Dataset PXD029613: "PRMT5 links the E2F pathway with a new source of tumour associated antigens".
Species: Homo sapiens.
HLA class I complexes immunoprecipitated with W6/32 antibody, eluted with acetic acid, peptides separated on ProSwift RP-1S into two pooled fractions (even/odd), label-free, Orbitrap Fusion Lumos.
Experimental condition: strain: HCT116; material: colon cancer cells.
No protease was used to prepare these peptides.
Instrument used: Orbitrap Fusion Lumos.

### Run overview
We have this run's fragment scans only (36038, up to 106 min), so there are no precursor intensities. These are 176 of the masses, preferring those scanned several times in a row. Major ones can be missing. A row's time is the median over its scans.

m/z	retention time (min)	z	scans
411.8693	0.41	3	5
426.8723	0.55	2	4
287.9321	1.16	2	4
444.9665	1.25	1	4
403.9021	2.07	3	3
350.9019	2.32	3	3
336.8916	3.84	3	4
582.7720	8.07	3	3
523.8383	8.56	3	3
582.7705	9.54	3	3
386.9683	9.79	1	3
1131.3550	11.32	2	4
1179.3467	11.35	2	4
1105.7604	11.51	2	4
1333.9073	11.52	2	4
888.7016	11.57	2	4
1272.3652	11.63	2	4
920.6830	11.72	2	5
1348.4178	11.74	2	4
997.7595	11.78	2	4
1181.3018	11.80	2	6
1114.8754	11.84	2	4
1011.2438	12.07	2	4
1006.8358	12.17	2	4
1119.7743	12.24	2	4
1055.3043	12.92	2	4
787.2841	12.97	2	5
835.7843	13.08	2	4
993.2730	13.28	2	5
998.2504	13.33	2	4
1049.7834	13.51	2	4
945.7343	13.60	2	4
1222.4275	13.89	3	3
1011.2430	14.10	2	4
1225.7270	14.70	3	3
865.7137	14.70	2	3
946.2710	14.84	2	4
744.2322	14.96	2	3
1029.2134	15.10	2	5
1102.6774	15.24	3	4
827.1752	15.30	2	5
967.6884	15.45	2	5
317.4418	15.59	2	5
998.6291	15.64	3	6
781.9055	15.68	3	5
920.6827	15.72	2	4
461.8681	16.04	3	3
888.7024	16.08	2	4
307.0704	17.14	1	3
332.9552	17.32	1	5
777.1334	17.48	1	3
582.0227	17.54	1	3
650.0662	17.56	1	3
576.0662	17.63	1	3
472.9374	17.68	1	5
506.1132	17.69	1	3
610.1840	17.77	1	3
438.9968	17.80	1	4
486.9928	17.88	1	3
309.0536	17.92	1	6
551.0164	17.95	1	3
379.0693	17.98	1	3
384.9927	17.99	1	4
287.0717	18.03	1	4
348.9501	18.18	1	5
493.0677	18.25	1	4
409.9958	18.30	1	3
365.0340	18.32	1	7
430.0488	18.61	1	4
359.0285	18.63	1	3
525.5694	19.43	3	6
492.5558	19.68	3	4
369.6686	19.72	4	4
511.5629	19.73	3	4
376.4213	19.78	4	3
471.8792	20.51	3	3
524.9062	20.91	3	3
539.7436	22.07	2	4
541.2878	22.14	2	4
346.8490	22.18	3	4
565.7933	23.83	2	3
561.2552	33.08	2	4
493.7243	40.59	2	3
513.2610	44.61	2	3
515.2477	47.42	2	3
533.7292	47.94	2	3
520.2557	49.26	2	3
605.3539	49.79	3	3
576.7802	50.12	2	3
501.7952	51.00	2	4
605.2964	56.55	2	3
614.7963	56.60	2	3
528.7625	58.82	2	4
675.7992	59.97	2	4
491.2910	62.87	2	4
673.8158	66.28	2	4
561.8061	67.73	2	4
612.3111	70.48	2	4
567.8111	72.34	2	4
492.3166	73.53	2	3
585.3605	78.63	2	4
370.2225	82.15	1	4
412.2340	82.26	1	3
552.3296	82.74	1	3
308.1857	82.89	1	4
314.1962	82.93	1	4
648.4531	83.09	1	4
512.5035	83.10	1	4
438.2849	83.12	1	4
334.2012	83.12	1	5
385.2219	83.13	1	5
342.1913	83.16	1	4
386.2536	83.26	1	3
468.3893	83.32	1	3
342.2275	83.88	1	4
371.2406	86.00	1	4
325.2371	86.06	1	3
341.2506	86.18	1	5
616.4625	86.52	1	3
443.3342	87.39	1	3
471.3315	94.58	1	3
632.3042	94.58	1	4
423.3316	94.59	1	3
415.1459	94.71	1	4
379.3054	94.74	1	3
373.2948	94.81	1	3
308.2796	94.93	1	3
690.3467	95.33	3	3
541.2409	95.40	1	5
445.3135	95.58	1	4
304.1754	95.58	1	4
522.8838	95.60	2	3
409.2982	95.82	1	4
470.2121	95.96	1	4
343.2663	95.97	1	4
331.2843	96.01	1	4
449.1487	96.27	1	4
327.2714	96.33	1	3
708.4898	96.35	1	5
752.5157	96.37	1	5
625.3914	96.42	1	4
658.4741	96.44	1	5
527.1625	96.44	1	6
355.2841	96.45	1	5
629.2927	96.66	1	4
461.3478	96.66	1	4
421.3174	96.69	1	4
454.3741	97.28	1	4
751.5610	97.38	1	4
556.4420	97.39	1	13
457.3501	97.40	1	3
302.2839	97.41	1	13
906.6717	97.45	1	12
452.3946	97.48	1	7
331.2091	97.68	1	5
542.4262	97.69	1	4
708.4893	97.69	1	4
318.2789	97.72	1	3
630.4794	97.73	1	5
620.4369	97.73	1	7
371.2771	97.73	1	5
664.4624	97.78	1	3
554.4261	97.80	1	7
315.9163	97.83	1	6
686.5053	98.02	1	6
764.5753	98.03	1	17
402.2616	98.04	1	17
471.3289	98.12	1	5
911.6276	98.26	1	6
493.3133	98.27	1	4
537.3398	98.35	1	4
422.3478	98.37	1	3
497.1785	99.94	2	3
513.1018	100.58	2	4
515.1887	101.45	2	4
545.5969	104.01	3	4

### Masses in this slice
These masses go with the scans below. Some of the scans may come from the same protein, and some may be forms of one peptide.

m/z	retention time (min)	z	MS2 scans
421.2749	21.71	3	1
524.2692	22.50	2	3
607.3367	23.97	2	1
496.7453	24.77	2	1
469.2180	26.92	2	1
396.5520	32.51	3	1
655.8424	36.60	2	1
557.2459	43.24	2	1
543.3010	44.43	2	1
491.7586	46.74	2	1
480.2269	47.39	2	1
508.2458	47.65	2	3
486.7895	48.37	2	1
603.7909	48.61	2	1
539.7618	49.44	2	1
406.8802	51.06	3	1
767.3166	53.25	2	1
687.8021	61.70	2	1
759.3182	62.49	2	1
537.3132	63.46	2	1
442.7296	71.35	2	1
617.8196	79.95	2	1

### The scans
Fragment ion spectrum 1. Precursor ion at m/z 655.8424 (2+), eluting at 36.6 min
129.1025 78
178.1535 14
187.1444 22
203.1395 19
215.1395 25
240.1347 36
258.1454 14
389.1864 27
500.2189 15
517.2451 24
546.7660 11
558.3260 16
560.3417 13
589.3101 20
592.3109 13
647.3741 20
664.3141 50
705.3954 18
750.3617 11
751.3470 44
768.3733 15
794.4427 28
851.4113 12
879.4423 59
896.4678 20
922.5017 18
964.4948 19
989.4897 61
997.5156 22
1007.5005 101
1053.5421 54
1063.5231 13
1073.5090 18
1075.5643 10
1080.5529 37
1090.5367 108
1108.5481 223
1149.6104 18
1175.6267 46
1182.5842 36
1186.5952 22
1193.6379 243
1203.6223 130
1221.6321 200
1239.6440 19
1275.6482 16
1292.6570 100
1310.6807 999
Putative IDs: {"KEMQFSKQTIA": "high, 99%"}
Source protein: Centromere protein S (CENPS, Q8N2Z9)
Interpreted peaks: 1310.6807 [prec] | 1193.6379 [a10] | 1108.5481 [b9] | 1221.6321 [b10] | 1203.6223 [b10-H2O] | 1090.5367 [b9-H2O] | 1007.5005 [b8] | 989.4897 [b8-H2O] | 879.4423 [b7] | 1053.5421 [y9] | 664.3141 [b5] | 751.3470 [b6] | 1080.5529 [a9] | 1182.5842 [y10] | 240.1347 [b2-H2O] | 794.4427 [y7] | 389.1864 [b3] | 215.1395 [int. TI] | 517.2451 [b4] | 187.1444 [int. TI-CO] | 647.3741 [y6] | 203.1395 [y2] | 922.5017 [y8] | 500.2189 [b4-NH3] | 258.1454 [b2] | 560.3417 [y5]

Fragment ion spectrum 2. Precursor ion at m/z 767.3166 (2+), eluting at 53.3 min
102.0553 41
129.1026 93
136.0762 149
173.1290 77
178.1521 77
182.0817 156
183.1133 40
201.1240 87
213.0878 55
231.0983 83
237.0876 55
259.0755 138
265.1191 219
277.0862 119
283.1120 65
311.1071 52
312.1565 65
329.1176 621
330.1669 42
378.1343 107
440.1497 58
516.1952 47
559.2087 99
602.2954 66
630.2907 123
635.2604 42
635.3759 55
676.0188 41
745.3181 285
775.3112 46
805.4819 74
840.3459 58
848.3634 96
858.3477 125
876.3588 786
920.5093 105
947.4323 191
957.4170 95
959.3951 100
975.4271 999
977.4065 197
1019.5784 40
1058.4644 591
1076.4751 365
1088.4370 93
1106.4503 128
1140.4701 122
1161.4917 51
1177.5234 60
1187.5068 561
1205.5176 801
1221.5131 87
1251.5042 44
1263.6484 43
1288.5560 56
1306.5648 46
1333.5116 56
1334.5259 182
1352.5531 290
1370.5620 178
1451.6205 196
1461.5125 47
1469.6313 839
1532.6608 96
Putative IDs: {"VTEYHDMVTEM[+15.9949]Y": "high, 99%"}
Source protein: Nucleoside diphosphate kinase homolog 7 (NME7, Q9Y5B8)
Interpreted peaks: 975.4271 [b8] | 1205.5176 [b10] | 876.3588 [b7] | 329.1176 [y2] | 1058.4644 [b9-H2O] | 1187.5068 [b10-H2O] | 1076.4751 [b9] | 1352.5531 [b11] | 745.3181 [b6] | 265.1191 [y2-CH4SO] | 977.4065 [y8-CH4SO] | 947.4323 [a8] | 1370.5620 [y11-CH4SO] | 182.0817 [y1] | 136.0762 [imm. Y] | 259.0755 [int. EM[+15.9949]-H2O] | 858.3477 [b7-H2O] | 630.2907 [b5] | 1140.4701 [y9-CH4SO] | 277.0862 [int. EM[+15.9949]] | 378.1343 [int. TEM[+15.9949]] | 559.2087 [y4] | 848.3634 [a7] | 957.4170 [b8-H2O] | 201.1240 [b2] | 231.0983 [int. TE] | 173.1290 [a2] | 602.2954 [a5] | 312.1565 [b3-H2O] | 1177.5234 [a10] | 440.1497 [y3-H2O] | 840.3459 [y7-CH4SO] | 1288.5560 [b11-CH4SO] | 1333.5116 [y10] | 213.0878 [int. TE-H2O] | 311.1071 [y2-H2O] | 330.1669 [b3] | 102.0553 [imm. E] | 183.1133 [b2-H2O]

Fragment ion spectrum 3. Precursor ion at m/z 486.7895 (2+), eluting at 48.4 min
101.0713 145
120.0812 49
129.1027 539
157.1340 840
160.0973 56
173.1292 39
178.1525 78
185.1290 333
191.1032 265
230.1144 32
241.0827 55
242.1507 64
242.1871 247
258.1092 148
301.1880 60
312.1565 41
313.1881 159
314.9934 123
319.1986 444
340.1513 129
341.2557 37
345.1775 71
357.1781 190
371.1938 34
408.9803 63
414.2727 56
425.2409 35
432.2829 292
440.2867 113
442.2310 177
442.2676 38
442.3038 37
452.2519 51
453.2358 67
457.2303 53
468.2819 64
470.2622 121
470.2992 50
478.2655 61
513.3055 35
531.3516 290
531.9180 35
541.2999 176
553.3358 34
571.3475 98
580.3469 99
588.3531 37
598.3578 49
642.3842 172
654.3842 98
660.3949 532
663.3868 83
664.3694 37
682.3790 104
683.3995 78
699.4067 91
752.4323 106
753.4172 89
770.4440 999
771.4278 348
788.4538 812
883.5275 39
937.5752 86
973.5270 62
Putative IDs: {"ALQEVLKTA": "high, 99%"}
Source protein: Small ribosomal subunit protein eS12 (RPS12, P25398)
Interpreted peaks: 770.4440 [y7-H2O] | 157.1340 [a2] | 788.4538 [y7] | 660.3949 [y6] | 319.1986 [y3] | 771.4278 [y7-NH3] | 185.1290 [b2] | 432.2829 [y4] | 531.3516 [y5] | 191.1032 [y2] | 242.1871 [int. LK] | 357.1781 [int. QEV] | 442.2310 [b4] | 541.2999 [b5] | 642.3842 [y6-H2O] | 313.1881 [b3] | 258.1092 [int. QE] | 101.0713 [imm. Q] | 470.2622 [int. LQEV] | 654.3842 [b6] | 242.1507 [int. LQ] | 301.1880 [y3-H2O] | 414.2727 [y4-H2O] | 470.2992 [int. EVLK] | 883.5275 [b8] | 442.2676 [b8++] | 442.3038 [int. VLKT] | 341.2557 [int. VLK] | 513.3055 [a5] | 371.1938 [int. LQE] | 230.1144 [int. QE-CO]

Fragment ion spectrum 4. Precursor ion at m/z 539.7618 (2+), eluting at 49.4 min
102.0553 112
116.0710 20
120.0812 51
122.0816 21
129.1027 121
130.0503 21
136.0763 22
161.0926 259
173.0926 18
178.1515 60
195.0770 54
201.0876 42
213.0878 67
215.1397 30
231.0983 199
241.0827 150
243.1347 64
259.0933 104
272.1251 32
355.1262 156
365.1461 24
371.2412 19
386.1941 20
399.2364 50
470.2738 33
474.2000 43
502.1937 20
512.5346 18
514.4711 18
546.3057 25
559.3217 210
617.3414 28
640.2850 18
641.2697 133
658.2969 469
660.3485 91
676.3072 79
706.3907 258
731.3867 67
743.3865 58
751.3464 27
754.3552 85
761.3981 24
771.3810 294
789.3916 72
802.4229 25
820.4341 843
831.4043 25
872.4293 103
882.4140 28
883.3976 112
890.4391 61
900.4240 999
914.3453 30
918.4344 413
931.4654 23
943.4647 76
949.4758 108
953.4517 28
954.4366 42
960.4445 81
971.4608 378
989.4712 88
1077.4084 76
Putative IDs: {"EENFRLEAA": "high, 99%"}
Source protein: Protein Hook homolog 1 (HOOK1, Q9UJC3)
Interpreted peaks: 900.4240 [b7-H2O] | 820.4341 [y7] | 658.2969 [b5-H2O] | 918.4344 [b7] | 971.4608 [b8-H2O] | 771.3810 [b6-H2O] | 161.0926 [y2] | 706.3907 [y6] | 559.3217 [y5] | 231.0983 [a2] | 355.1262 [b3-H2O] | 241.0827 [b2-H2O] | 102.0553 [a1] | 949.4758 [y8] | 259.0933 [b2] | 989.4712 [b8] | 676.3072 [b5] | 789.3916 [b6] | 243.1347 [int. LE] | 890.4391 [a7] | 120.0812 [imm. F] | 399.2364 [int. RLE] | 201.0876 [int. EA] | 470.2738 [int. RLEA] | 272.1251 [y3-H2O] | 215.1397 [int. LE-CO] | 546.3057 [int. FRLE] | 802.4229 [y7-H2O] | 761.3981 [a6] | 931.4654 [y8-H2O] | 386.1941 [b6-H2O++] | 502.1937 [b4-H2O] | 173.0926 [int. EA-CO]

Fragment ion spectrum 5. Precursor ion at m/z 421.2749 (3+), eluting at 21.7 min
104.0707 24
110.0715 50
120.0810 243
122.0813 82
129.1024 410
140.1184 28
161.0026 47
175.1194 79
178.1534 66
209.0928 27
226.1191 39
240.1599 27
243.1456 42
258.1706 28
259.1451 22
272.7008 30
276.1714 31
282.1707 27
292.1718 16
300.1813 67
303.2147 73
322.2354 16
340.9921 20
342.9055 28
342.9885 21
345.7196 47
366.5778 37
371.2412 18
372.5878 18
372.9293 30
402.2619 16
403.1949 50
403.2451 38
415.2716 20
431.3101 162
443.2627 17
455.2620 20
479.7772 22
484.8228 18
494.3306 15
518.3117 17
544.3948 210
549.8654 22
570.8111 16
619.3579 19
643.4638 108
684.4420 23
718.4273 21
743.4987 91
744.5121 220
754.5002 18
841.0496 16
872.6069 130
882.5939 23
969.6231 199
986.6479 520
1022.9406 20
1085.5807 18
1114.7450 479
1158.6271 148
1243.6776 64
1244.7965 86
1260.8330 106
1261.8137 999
Putative IDs: {"FKNKTVLKKR": "high, 99%"}
Source protein: Large ribosomal subunit protein bL36m (MRPL36, Q9P0J6)
Interpreted peaks: 1261.8137 [prec] | 986.6479 [y8] | 1114.7450 [y9] | 120.0810 [imm. F] | 744.5121 [y6] | 544.3948 [y4] | 969.6231 [y8-NH3] | 431.3101 [y3] | 872.6069 [y7] | 643.4638 [y5] | 175.1194 [y1] | 303.2147 [y2] | 243.1456 [int. KN] | 276.1714 [b2] | 272.7008 [y4++] | 259.1451 [b2-NH3] | 718.4273 [b6] | 415.2716 [prec-H2O+++] | 619.3579 [b5] | 371.2412 [int. KNK] | 484.8228 [y8-H2O++] | 443.2627 [int. NKTV] | 518.3117 [b4] | 322.2354 [y5++]

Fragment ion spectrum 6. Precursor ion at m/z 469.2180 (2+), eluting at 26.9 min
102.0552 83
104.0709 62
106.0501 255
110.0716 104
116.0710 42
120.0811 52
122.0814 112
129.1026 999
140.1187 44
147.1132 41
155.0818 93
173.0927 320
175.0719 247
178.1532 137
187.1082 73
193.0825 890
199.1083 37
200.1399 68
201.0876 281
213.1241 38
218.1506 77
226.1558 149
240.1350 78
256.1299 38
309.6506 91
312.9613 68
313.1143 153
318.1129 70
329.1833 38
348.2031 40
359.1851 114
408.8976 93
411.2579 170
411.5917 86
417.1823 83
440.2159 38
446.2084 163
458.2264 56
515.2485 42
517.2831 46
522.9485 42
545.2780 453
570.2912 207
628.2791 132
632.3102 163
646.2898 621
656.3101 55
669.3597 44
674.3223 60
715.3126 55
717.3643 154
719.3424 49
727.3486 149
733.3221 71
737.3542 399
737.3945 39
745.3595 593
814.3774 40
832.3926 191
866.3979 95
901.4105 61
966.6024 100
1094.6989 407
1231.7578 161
Putative IDs: {"AEKEGMVSS": "high, 99%"}
Source protein: Tyrosine-protein phosphatase non-receptor type 9 (PTPN9, P43378)
Interpreted peaks: 193.0825 [y2] | 646.2898 [b6] | 745.3595 [b7] | 737.3542 [y7] | 173.0927 [a2] | 201.0876 [b2] | 106.0501 [y1] | 175.0719 [y2-H2O] | 832.3926 [b8] | 446.2084 [int. KEGM] | 717.3643 [a7] | 727.3486 [b7-H2O] | 628.2791 [b6-H2O] | 866.3979 [y8] | 102.0552 [imm. E] | 417.1823 [int. EGMV] | 187.1082 [int. VS] | 318.1129 [int. EGM] | 458.2264 [b4] | 719.3424 [y7-H2O] | 515.2485 [b5] | 814.3774 [b8-H2O] | 440.2159 [b4-H2O] | 329.1833 [b3]

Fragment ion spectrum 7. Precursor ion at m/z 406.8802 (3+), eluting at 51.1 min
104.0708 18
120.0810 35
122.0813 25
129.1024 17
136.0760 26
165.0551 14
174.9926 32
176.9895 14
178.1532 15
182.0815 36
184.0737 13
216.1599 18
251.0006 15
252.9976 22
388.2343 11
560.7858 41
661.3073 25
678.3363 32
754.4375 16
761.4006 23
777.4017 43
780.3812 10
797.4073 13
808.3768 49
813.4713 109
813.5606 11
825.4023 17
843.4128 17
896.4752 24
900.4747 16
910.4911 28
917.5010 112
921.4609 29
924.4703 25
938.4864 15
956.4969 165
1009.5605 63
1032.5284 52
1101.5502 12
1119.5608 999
Putative IDs: {"VSDRYRFLY": "high, 99%"}
Source protein: Carbohydrate sulfotransferase 14 (CHST14, Q8NCH0)
Interpreted peaks: 1119.5608 [y8] | 917.5010 [y6] | 1032.5284 [y7] | 777.4017 [b6] | 182.0815 [y1] | 120.0810 [imm. F] | 136.0760 [imm. Y] | 924.4703 [b7] | 896.4752 [a7] | 761.4006 [y5] | 900.4747 [y6-NH3] | 1101.5502 [y8-H2O]

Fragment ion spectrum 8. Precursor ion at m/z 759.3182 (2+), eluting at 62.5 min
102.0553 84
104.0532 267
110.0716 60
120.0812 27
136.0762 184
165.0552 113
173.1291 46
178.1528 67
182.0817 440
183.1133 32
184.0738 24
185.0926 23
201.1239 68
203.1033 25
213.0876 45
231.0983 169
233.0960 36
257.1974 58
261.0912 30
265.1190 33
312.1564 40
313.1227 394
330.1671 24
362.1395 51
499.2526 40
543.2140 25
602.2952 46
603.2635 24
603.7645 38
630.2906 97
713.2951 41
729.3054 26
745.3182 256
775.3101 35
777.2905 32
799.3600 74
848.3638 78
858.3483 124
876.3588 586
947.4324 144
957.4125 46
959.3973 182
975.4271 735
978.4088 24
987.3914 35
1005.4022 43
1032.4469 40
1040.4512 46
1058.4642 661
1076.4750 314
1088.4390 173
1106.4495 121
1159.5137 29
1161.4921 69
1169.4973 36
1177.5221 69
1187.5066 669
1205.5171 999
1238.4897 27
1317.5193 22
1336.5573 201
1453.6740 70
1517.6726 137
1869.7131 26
Relative to scan 2, the neutral mass is about 16.00 Da lighter. Shared peaks include scan 2's b3, b5, b6, b7, b8, b9, b10 and y1. Shifted by that mass: scan 2's b11 to 1336.5573, y2 to 313.1227, y4 to 543.2140, y10 to 1317.5193.
Putative IDs: {"VTEYHDMVTEMY": "high, 99%"}
Source protein: Nucleoside diphosphate kinase homolog 7 (NME7, Q9Y5B8)
Interpreted peaks: 1205.5171 [b10] | 975.4271 [b8] | 1187.5066 [b10-H2O] | 1058.4642 [b9-H2O] | 876.3588 [b7] | 182.0817 [y1] | 313.1227 [y2] | 1076.4750 [b9] | 104.0532 [imm. M] | 745.3182 [b6] | 1336.5573 [b11] | 136.0762 [imm. Y] | 231.0983 [int. TE] | 947.4324 [a8] | 858.3483 [b7-H2O] | 630.2906 [b5] | 102.0553 [imm. E] | 848.3638 [a7] | 1177.5221 [a10] | 201.1239 [b2] | 110.0716 [imm. H] | 362.1395 [int. TEM] | 173.1291 [a2] | 602.2952 [a5] | 957.4125 [b8-H2O] | 213.0876 [int. TE-H2O] | 312.1564 [b3-H2O] | 233.0960 [int. EM-CO] | 183.1133 [b2-H2O] | 261.0912 [int. EM] | 203.1033 [int. TE-CO] | 543.2140 [y4] | 603.2635 [b10++] | 330.1671 [b3] | 1317.5193 [y10]

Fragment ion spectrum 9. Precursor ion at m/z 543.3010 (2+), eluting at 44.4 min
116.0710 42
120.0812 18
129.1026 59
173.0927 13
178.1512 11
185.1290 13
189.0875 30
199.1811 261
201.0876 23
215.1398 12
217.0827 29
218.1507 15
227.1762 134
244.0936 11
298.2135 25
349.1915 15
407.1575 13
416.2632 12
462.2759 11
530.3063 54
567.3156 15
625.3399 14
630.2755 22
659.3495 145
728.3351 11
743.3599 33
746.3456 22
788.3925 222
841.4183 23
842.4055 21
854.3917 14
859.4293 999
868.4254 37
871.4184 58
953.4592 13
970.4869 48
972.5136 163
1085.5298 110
Putative IDs: {"LLAEENQRL": "fairly high, 95%"}
Source protein: Plectin (PLEC, Q15149)
Interpreted peaks: 859.4293 [y7] | 199.1811 [a2] | 788.3925 [y6] | 972.5136 [y8] | 659.3495 [y5] | 227.1762 [b2] | 530.3063 [y4] | 298.2135 [b3] | 841.4183 [y7-H2O] | 201.0876 [int. AE] | 842.4055 [y7-NH3] | 173.0927 [int. AE-CO] | 185.1290 [int. LA] | 416.2632 [y3] | 244.0936 [int. EN]
Likely interfering peptide: SENEYIMKA (2+), giving 217.0827 [b2] | 218.1507 [y2] | 349.1915 [y3] | 462.2759 [y4] | 625.3399 [y5] | 868.4254 [y7]

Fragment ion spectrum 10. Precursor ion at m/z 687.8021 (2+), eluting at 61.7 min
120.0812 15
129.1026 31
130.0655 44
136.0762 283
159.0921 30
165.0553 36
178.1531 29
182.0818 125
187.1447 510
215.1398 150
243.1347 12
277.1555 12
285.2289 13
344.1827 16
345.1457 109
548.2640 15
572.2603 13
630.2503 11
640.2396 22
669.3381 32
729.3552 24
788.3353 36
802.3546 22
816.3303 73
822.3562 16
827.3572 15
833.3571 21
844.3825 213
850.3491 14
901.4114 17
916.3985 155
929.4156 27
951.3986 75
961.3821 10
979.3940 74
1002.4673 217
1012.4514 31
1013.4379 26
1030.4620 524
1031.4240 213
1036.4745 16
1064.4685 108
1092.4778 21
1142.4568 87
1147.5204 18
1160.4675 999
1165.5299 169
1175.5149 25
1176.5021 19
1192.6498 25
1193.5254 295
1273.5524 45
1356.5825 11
Putative IDs: {"TLEDNRDWYY": "high, 99%"}
Source protein: 3',5'-cyclic-AMP phosphodiesterase 4A (PDE4A, P27815)
Interpreted peaks: 1160.4675 [y8] | 1030.4620 [b8] | 187.1447 [a2] | 1193.5254 [b9] | 136.0762 [imm. Y] | 1002.4673 [a8] | 1031.4240 [y7] | 844.3825 [b7] | 1165.5299 [a9] | 916.3985 [y6] | 215.1398 [b2] | 182.0818 [y1] | 345.1457 [y2] | 1142.4568 [y8-H2O] | 1273.5524 [y9] | 1012.4514 [b8-H2O] | 159.0921 [imm. W] | 1013.4379 [b8-NH3] | 1175.5149 [b9-H2O] | 729.3552 [b6] | 802.3546 [y5] | 1176.5021 [b9-NH3] | 344.1827 [b3] | 827.3572 [b7-NH3] | 572.2603 [int. NRDW] | 243.1347 [int. LE]

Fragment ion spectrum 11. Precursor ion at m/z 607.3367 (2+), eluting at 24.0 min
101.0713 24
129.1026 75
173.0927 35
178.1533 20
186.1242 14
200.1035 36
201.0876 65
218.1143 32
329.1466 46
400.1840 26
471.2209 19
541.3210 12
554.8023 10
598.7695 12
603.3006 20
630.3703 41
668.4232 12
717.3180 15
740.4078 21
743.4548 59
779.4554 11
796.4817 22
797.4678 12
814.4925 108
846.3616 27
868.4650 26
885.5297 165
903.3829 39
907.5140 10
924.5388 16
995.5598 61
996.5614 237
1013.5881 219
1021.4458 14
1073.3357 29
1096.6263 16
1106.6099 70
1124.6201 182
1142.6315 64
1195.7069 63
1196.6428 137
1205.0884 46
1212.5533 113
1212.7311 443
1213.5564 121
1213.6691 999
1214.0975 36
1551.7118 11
Putative IDs: {"AEQAALRQKQA": "high, 99%"}
Source protein: Plectin (PLEC, Q15149)
Interpreted peaks: 1213.6691 [prec] | 996.5614 [b9] | 1013.5881 [y9] | 1124.6201 [b10] | 885.5297 [y8] | 814.4925 [y7] | 1106.6099 [b10-H2O] | 201.0876 [b2] | 1142.6315 [y10] | 743.4548 [y6] | 329.1466 [b3] | 630.3703 [y5] | 200.1035 [y2-H2O] | 173.0927 [a2] | 218.1143 [y2] | 400.1840 [b4] | 868.4650 [b8] | 101.0713 [imm. Q] | 740.4078 [b7] | 471.2209 [b5] | 1096.6263 [a10] | 797.4678 [y7-NH3] | 541.3210 [int. RQKQ]

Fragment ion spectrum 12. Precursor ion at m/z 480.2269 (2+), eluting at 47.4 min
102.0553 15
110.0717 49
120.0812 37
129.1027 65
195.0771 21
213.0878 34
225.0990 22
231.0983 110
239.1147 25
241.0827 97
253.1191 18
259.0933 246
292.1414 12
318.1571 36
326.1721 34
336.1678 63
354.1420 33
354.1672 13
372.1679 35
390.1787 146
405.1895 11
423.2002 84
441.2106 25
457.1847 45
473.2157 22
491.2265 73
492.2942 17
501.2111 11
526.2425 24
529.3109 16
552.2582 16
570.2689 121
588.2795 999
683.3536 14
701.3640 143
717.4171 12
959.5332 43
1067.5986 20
Putative IDs: {"EEIPTHSF": "high, 99%"}
Source protein: Transmembrane protein 135 (TMEM135, Q86UB9)
Interpreted peaks: 588.2795 [y5] | 259.0933 [b2] | 390.1787 [y3] | 701.3640 [y6] | 231.0983 [a2] | 241.0827 [b2-H2O] | 423.2002 [int. PTHS] | 491.2265 [y4] | 336.1678 [int. PTH] | 110.0717 [imm. H] | 120.0812 [imm. F] | 318.1571 [int. PTH-H2O] | 372.1679 [y3-H2O] | 239.1147 [int. TH] | 473.2157 [y4-H2O] | 225.0990 [int. HS] | 253.1191 [y2] | 102.0553 [a1] | 683.3536 [y6-H2O]

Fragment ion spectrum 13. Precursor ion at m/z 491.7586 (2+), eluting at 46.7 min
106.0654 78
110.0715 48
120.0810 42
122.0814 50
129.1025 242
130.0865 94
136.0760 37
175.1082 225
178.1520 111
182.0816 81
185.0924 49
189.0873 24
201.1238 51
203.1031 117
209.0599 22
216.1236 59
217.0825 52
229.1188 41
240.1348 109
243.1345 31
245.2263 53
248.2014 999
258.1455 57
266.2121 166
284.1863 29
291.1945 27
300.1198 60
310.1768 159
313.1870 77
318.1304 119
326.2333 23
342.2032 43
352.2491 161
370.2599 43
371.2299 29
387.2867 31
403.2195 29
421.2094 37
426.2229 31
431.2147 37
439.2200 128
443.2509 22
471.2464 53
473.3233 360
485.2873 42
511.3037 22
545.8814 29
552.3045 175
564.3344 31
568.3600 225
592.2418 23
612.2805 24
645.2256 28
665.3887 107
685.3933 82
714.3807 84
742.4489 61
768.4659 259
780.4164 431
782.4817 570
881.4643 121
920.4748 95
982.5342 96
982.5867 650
Putative IDs: {"TTDIIEKY": "high, 99%"}
Source protein: Probable ATP-dependent RNA helicase DDX60-like (DDX60L, Q5H9U9)
Interpreted peaks: 780.4164 [y6] | 175.1082 [a2] | 552.3045 [y4] | 310.1768 [y2] | 439.2200 [y3] | 881.4643 [y7] | 318.1304 [b3] | 203.1031 [b2] | 665.3887 [y5] | 182.0816 [y1] | 300.1198 [b3-H2O] | 471.2464 [int. DIIE] | 185.0924 [b2-H2O] | 342.2032 [int. DII] | 421.2094 [y3-H2O] | 431.2147 [b4] | 136.0760 [imm. Y] | 371.2299 [int. IEK] | 403.2195 [a4] | 443.2509 [int. TDII]

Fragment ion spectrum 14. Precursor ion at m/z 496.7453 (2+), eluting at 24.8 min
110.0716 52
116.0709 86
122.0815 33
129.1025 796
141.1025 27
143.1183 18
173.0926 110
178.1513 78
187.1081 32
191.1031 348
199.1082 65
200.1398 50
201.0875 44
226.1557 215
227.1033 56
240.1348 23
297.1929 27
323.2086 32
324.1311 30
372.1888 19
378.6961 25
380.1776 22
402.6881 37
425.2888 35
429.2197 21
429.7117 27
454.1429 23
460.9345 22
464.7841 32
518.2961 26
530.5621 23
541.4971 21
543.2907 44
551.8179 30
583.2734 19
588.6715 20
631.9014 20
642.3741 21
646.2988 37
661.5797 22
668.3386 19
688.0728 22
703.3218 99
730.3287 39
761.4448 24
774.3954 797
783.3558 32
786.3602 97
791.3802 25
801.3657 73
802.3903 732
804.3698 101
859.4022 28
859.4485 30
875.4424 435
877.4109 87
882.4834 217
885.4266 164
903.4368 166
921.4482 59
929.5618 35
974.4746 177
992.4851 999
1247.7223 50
Putative IDs: {"REKECGVTA": "high, 98%"}
Source protein: Protein numb homolog (NUMB, P49757) (or a close relative)
Interpreted peaks: 992.4851 [prec] | 774.3954 [a7] | 802.3903 [b7] | 875.4424 [a8] | 191.1031 [y2] | 903.4368 [b8] | 885.4266 [b8-H2O] | 173.0926 [y2-H2O] | 703.3218 [b6] | 543.2907 [b4] | 646.2988 [b5]

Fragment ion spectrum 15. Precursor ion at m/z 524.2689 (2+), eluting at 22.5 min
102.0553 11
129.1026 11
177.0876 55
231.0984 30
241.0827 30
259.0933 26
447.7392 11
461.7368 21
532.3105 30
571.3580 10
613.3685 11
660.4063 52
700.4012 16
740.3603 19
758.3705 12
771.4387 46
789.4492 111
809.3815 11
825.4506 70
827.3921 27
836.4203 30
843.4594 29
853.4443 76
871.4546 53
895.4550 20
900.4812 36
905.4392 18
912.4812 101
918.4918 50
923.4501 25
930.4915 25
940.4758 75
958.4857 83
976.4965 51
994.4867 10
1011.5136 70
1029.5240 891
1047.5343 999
Putative IDs: {"EEEKKNLSA": "high, 99%"}
Source protein: Dual specificity protein kinase TTK (TTK, P33981)
Interpreted peaks: 1047.5343 [prec] | 789.4492 [y7] | 958.4857 [b8] | 853.4443 [b7-H2O] | 940.4758 [b8-H2O] | 177.0876 [y2] | 871.4546 [b7] | 660.4063 [y6] | 918.4918 [y8] | 771.4387 [y7-H2O] | 900.4812 [y8-H2O] | 241.0827 [b2-H2O] | 231.0984 [a2] | 532.3105 [y5] | 843.4594 [a7] | 259.0933 [b2] | 930.4915 [a8] | 740.3603 [b6-H2O] | 758.3705 [b6] | 102.0553 [a1]

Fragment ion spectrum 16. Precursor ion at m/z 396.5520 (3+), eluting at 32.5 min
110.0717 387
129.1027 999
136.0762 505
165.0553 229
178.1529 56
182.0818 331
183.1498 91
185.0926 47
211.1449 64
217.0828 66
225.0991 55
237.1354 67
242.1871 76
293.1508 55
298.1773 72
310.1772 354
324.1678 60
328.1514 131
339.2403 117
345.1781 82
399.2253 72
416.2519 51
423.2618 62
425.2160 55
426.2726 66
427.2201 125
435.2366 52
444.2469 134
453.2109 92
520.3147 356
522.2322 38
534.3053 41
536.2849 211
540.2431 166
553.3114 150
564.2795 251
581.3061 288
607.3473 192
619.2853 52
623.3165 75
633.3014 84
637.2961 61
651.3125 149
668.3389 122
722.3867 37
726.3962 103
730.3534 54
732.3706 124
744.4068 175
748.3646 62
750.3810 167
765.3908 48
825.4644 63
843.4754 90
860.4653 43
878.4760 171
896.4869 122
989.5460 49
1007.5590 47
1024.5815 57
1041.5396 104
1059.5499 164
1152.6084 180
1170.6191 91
Putative IDs: {"KTDVHSPLKY": "high, 99%"}
Source protein: Membrane metallo-endopeptidase-like 1 (MMEL1, Q495T6)
Interpreted peaks: 136.0762 [imm. Y] | 110.0717 [imm. H] | 520.3147 [y4] | 310.1772 [y2] | 182.0818 [y1] | 581.3061 [b5] | 564.2795 [b5-NH3] | 607.3473 [y5] | 744.4068 [y6] | 878.4760 [b8] | 1059.5499 [y9] | 553.3114 [a5] | 651.3125 [b6-NH3] | 444.2469 [b4] | 328.1514 [b3-NH3] | 427.2201 [b4-NH3] | 668.3389 [b6] | 339.2403 [int. PLK] | 1041.5396 [y9-H2O] | 726.3962 [y6-H2O] | 453.2109 [int. TDVH] | 183.1498 [int. PL-CO] | 843.4754 [y7] | 345.1781 [b3] | 242.1871 [int. LK] | 298.1773 [int. SPL] | 237.1354 [int. VH] | 217.0828 [int. TD] | 426.2726 [int. SPLK] | 211.1449 [int. PL] | 825.4644 [y7-H2O] | 423.2618 [y3] | 748.3646 [b7-NH3] | 324.1678 [int. VHS] | 293.1508 [y2-NH3] | 225.0991 [int. HS] | 435.2366 [int. HSPL] | 416.2519 [a4] | 989.5460 [b9-NH3] | 765.3908 [b7] | 185.0926 [int. SP] | 860.4653 [b8-H2O]

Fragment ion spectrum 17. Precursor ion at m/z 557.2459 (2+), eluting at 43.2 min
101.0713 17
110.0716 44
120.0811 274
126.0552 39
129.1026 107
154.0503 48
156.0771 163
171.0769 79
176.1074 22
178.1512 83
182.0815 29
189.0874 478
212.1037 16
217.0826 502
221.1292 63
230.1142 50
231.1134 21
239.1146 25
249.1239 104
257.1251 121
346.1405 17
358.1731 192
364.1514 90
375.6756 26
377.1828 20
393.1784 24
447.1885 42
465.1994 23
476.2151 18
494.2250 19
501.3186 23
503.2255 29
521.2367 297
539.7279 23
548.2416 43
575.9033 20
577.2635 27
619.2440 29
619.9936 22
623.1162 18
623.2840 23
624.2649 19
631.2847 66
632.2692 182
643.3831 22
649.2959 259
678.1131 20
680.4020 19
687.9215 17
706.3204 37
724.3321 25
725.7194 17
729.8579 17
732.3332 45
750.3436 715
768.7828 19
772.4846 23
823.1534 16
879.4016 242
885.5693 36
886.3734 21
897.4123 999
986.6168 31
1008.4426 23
Putative IDs: {"SEFTQYTTH": "high, 99%"}
Source protein: Protein ITPRID2 (ITPRID2, P28290)
Interpreted peaks: 897.4123 [y7] | 750.3436 [y6] | 217.0826 [b2] | 189.0874 [a2] | 521.2367 [y4] | 120.0811 [imm. F] | 649.2959 [y5] | 879.4016 [y7-H2O] | 358.1731 [y3] | 632.2692 [y5-NH3] | 156.0771 [y1] | 257.1251 [y2] | 249.1239 [int. FT] | 364.1514 [b3] | 631.2847 [y5-H2O] | 221.1292 [int. FT-CO] | 230.1142 [int. TQ] | 732.3332 [y6-H2O] | 110.0716 [imm. H] | 548.2416 [prec-H2O++] | 447.1885 [b4-H2O] | 503.2255 [y4-H2O] | 375.6756 [y6++] | 239.1146 [y2-H2O] | 393.1784 [int. TQY] | 1008.4426 [y8-H2O] | 465.1994 [b4] | 231.1134 [int. FT-H2O] | 377.1828 [int. FTQ] | 494.2250 [int. TQYT] | 101.0713 [imm. Q] | 346.1405 [b3-H2O] | 212.1037 [int. TQ-H2O]

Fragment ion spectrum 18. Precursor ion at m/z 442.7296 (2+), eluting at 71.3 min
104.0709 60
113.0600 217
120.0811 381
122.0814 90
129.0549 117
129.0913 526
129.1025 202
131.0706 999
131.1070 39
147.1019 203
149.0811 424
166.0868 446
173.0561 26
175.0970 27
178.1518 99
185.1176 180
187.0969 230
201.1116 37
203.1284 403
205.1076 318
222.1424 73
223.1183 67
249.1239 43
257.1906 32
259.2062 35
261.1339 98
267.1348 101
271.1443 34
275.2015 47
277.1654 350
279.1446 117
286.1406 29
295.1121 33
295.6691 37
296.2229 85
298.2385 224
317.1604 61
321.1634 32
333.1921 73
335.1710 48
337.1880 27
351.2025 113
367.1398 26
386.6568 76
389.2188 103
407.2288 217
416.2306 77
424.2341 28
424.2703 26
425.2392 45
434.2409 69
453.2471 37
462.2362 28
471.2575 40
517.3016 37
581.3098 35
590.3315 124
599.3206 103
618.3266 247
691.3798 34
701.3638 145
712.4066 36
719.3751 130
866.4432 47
Putative IDs: {"DGLKGFTF": "fairly high, 95%"}
Source protein: Transmembrane protein 135 (TMEM135, Q86UB9)
Interpreted peaks: 166.0868 [y1] | 120.0811 [imm. F] | 618.3266 [b6] | 701.3638 [b7-H2O] | 719.3751 [b7] | 590.3315 [a6] | 599.3206 [y5] | 267.1348 [y2] | 333.1921 [int. KGF] | 434.2409 [int. KGFT] | 249.1239 [y2-H2O] | 471.2575 [b5] | 453.2471 [b5-H2O] | 712.4066 [y6] | 581.3098 [y5-H2O] | 691.3798 [a7] | 286.1406 [b3] | 173.0561 [b2]

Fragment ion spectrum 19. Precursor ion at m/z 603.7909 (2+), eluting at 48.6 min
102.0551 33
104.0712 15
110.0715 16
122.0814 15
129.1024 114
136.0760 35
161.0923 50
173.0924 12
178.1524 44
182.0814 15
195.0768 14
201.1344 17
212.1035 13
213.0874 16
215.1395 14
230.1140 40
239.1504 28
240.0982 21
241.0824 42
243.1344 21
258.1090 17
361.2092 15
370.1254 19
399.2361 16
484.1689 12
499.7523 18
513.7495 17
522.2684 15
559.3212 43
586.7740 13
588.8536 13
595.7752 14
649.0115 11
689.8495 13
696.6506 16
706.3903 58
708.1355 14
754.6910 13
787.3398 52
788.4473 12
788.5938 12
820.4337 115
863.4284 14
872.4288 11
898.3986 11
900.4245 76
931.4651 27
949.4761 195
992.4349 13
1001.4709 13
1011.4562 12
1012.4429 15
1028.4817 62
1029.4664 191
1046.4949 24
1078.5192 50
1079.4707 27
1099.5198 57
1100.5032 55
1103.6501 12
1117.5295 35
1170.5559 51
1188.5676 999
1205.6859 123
Compared with scan 4, the neutral mass is about 128.06 Da heavier. Recurring here: that scan's y2, y5, y6, y7 and y8. Moved by the same mass: that scan's b7 to 1046.4949 (b8 here), b8 to 1117.5295 (b9 here).
Putative IDs: {"QEENFRLEAA": "high, 99%"}
Source protein: Protein Hook homolog 1 (HOOK1, Q9UJC3)
Interpreted peaks: 949.4761 [y8] | 1029.4664 [b8-NH3] | 820.4337 [y7] | 900.4245 [b7-NH3] | 1028.4817 [b8-H2O] | 706.3903 [y6] | 1099.5198 [b9-H2O] | 1100.5032 [b9-NH3] | 787.3398 [b6-NH3] | 1078.5192 [y9] | 161.0923 [y2] | 559.3212 [y5] | 241.0824 [b2-NH3] | 230.1140 [a2] | 1117.5295 [b9] | 102.0551 [imm. E] | 931.4651 [y8-H2O] | 1046.4949 [b8] | 240.0982 [b2-H2O] | 370.1254 [b3-NH3] | 258.1090 [b2] | 399.2361 [int. RLE] | 484.1689 [b4-NH3]

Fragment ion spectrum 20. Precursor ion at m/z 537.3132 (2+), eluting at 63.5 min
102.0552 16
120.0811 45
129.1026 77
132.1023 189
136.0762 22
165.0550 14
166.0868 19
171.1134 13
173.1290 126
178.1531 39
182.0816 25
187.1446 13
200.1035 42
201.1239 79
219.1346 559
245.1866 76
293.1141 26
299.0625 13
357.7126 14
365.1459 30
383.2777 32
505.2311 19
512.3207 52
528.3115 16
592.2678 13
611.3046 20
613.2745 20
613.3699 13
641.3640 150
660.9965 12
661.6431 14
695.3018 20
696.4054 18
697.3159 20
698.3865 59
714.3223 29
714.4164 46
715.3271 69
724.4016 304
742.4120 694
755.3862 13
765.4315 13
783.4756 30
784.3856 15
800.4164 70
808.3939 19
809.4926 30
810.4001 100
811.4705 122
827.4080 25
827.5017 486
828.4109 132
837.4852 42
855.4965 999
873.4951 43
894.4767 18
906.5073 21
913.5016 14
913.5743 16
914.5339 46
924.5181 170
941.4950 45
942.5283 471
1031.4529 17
Putative IDs: {"RLIEETISI": "high, 98%"}
Source protein: Golgi SNAP receptor complex member 1 (GOSR1, O95249)
Interpreted peaks: 855.4965 [b7] | 742.4120 [b6] | 219.1346 [y2] | 827.5017 [a7] | 942.5283 [b8] | 724.4016 [b6-H2O] | 132.1023 [y1] | 924.5181 [b8-H2O] | 641.3640 [b5] | 201.1239 [y2-H2O] | 512.3207 [b4] | 914.5339 [a8] | 714.4164 [a6] | 837.4852 [b7-H2O] | 383.2777 [b3] | 102.0552 [imm. E] | 528.3115 [prec-H2O++] | 613.3699 [a5]

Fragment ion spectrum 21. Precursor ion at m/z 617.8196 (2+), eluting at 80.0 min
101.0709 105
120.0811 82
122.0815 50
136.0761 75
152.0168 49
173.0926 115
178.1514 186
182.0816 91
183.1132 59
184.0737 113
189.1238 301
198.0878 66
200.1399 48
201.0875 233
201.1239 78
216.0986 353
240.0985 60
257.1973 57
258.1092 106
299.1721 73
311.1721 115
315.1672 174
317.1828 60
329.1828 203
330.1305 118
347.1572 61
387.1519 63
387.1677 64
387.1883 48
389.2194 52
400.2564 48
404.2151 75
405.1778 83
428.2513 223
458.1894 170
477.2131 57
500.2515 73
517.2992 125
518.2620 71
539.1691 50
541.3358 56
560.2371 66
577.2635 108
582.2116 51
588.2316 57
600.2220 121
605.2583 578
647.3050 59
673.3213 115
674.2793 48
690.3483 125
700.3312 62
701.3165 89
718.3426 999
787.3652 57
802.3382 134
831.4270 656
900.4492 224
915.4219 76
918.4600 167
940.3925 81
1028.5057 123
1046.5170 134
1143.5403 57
Putative IDs: {"AEEQFILSQVA": "high, 99%"}
Source protein: Dynactin subunit 3 (DCTN3, O75935)
Interpreted peaks: 718.3426 [b6] | 831.4270 [b7] | 605.2583 [b5] | 216.0986 [int. SQ] | 189.1238 [y2] | 201.0875 [b2] | 900.4492 [b8-H2O] | 428.2513 [int. LSQV] | 329.1828 [int. LSQ] | 315.1672 [int. SQV] | 458.1894 [b4] | 918.4600 [b8] | 1046.5170 [b9] | 690.3483 [a6] | 517.2992 [y5] | 1028.5057 [b9-H2O] | 330.1305 [b3] | 311.1721 [int. LSQ-H2O] | 173.0926 [a2] | 577.2635 [a5] | 258.1092 [int. EQ] | 101.0709 [imm. Q] | 701.3165 [b6-NH3] | 405.1778 [int. EQF] | 120.0811 [imm. F] | 201.1239 [int. LS] | 404.2151 [y4] | 299.1721 [y3-H2O] | 518.2620 [int. EQFI] | 198.0878 [int. SQ-H2O] | 387.1677 [int. EQF-H2O] | 387.1519 [int. EEQ] | 700.3312 [b6-H2O] | 240.0985 [int. EQ-H2O] | 317.1828 [y3] | 183.1132 [int. LS-H2O] | 588.2316 [b5-NH3] | 389.2194 [int. QFI] | 387.1883 [y4-NH3]

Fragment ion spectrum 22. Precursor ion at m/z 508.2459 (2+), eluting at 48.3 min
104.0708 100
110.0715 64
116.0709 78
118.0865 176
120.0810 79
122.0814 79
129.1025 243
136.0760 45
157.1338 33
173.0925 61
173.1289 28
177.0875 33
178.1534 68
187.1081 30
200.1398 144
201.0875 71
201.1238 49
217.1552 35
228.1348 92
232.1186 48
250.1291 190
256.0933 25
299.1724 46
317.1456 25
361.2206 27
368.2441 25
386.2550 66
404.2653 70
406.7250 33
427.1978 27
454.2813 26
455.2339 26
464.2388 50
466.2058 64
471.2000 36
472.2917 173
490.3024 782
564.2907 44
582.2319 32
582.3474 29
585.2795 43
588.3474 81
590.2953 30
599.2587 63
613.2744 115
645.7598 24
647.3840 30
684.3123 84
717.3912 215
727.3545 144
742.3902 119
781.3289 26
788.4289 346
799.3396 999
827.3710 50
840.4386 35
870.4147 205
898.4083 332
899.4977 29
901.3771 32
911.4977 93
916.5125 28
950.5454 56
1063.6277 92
Putative IDs: {"AEQHFADVV": "high, 99%"}
Source protein: Kelch-like protein 2 (KLHL2, O95198)
Interpreted peaks: 799.3396 [b7] | 898.4083 [b8] | 870.4147 [a8] | 118.0865 [y1] | 613.2744 [b5] | 684.3123 [b6] | 120.0810 [imm. F] | 201.0875 [b2] | 110.0715 [imm. H] | 466.2058 [b4] | 173.0925 [a2] | 585.2795 [a5] | 471.2000 [int. HFAD] | 217.1552 [y2] | 781.3289 [b7-H2O]

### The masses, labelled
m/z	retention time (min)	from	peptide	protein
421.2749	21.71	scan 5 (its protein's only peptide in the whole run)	FKNKTVLKKR	MRPL36 (rests on one peptide)
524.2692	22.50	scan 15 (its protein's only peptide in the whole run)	EEEKKNLSA	TTK (rests on one peptide)
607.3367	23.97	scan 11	AEQAALRQKQA	PLEC
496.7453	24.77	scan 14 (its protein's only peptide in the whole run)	REKECGVTA	NUMB (or a close relative) (rests on one peptide)
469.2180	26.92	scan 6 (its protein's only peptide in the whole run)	AEKEGMVSS	PTPN9 (rests on one peptide)
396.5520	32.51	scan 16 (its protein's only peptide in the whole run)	KTDVHSPLKY	MMEL1 (rests on one peptide)
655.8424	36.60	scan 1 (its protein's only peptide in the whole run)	KEMQFSKQTIA	CENPS (rests on one peptide)
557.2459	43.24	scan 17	SEFTQYTTH	ITPRID2
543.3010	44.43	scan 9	LLAEENQRL	PLEC
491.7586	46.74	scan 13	TTDIIEKY	DDX60L
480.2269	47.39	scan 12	EEIPTHSF	TMEM135
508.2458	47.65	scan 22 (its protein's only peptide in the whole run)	AEQHFADVV	KLHL2 (rests on one peptide)
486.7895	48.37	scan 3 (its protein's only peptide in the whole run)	ALQEVLKTA	RPS12 (rests on one peptide)
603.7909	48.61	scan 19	QEENFRLEAA	HOOK1
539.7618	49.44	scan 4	EENFRLEAA	HOOK1
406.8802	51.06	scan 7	VSDRYRFLY	CHST14
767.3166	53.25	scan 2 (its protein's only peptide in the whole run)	VTEYHDMVTEM[+15.9949]Y	NME7 (rests on one peptide)
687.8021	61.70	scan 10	TLEDNRDWYY	PDE4A
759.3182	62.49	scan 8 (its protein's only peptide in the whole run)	VTEYHDMVTEMY	NME7 (rests on one peptide)
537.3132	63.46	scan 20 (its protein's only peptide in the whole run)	RLIEETISI	GOSR1 (rests on one peptide)
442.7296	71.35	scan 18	DGLKGFTF	TMEM135
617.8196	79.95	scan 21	AEEQFILSQVA	DCTN3

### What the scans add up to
- Scans 4 and 19: 2 peptides of Protein Hook homolog 1 (HOOK1, Q9UJC3). These scans cover residues 258-267 of its 728 residues.
- Scans 9 and 11: 2 peptides of Plectin (PLEC, Q15149). These scans cover residues 2289-2299 and 2723-2731 of its 4684 residues.
- Scans 12 and 18: 2 peptides of Transmembrane protein 135 (TMEM135, Q86UB9). These scans cover residues 173-180 and 190-197 of its 458 residues.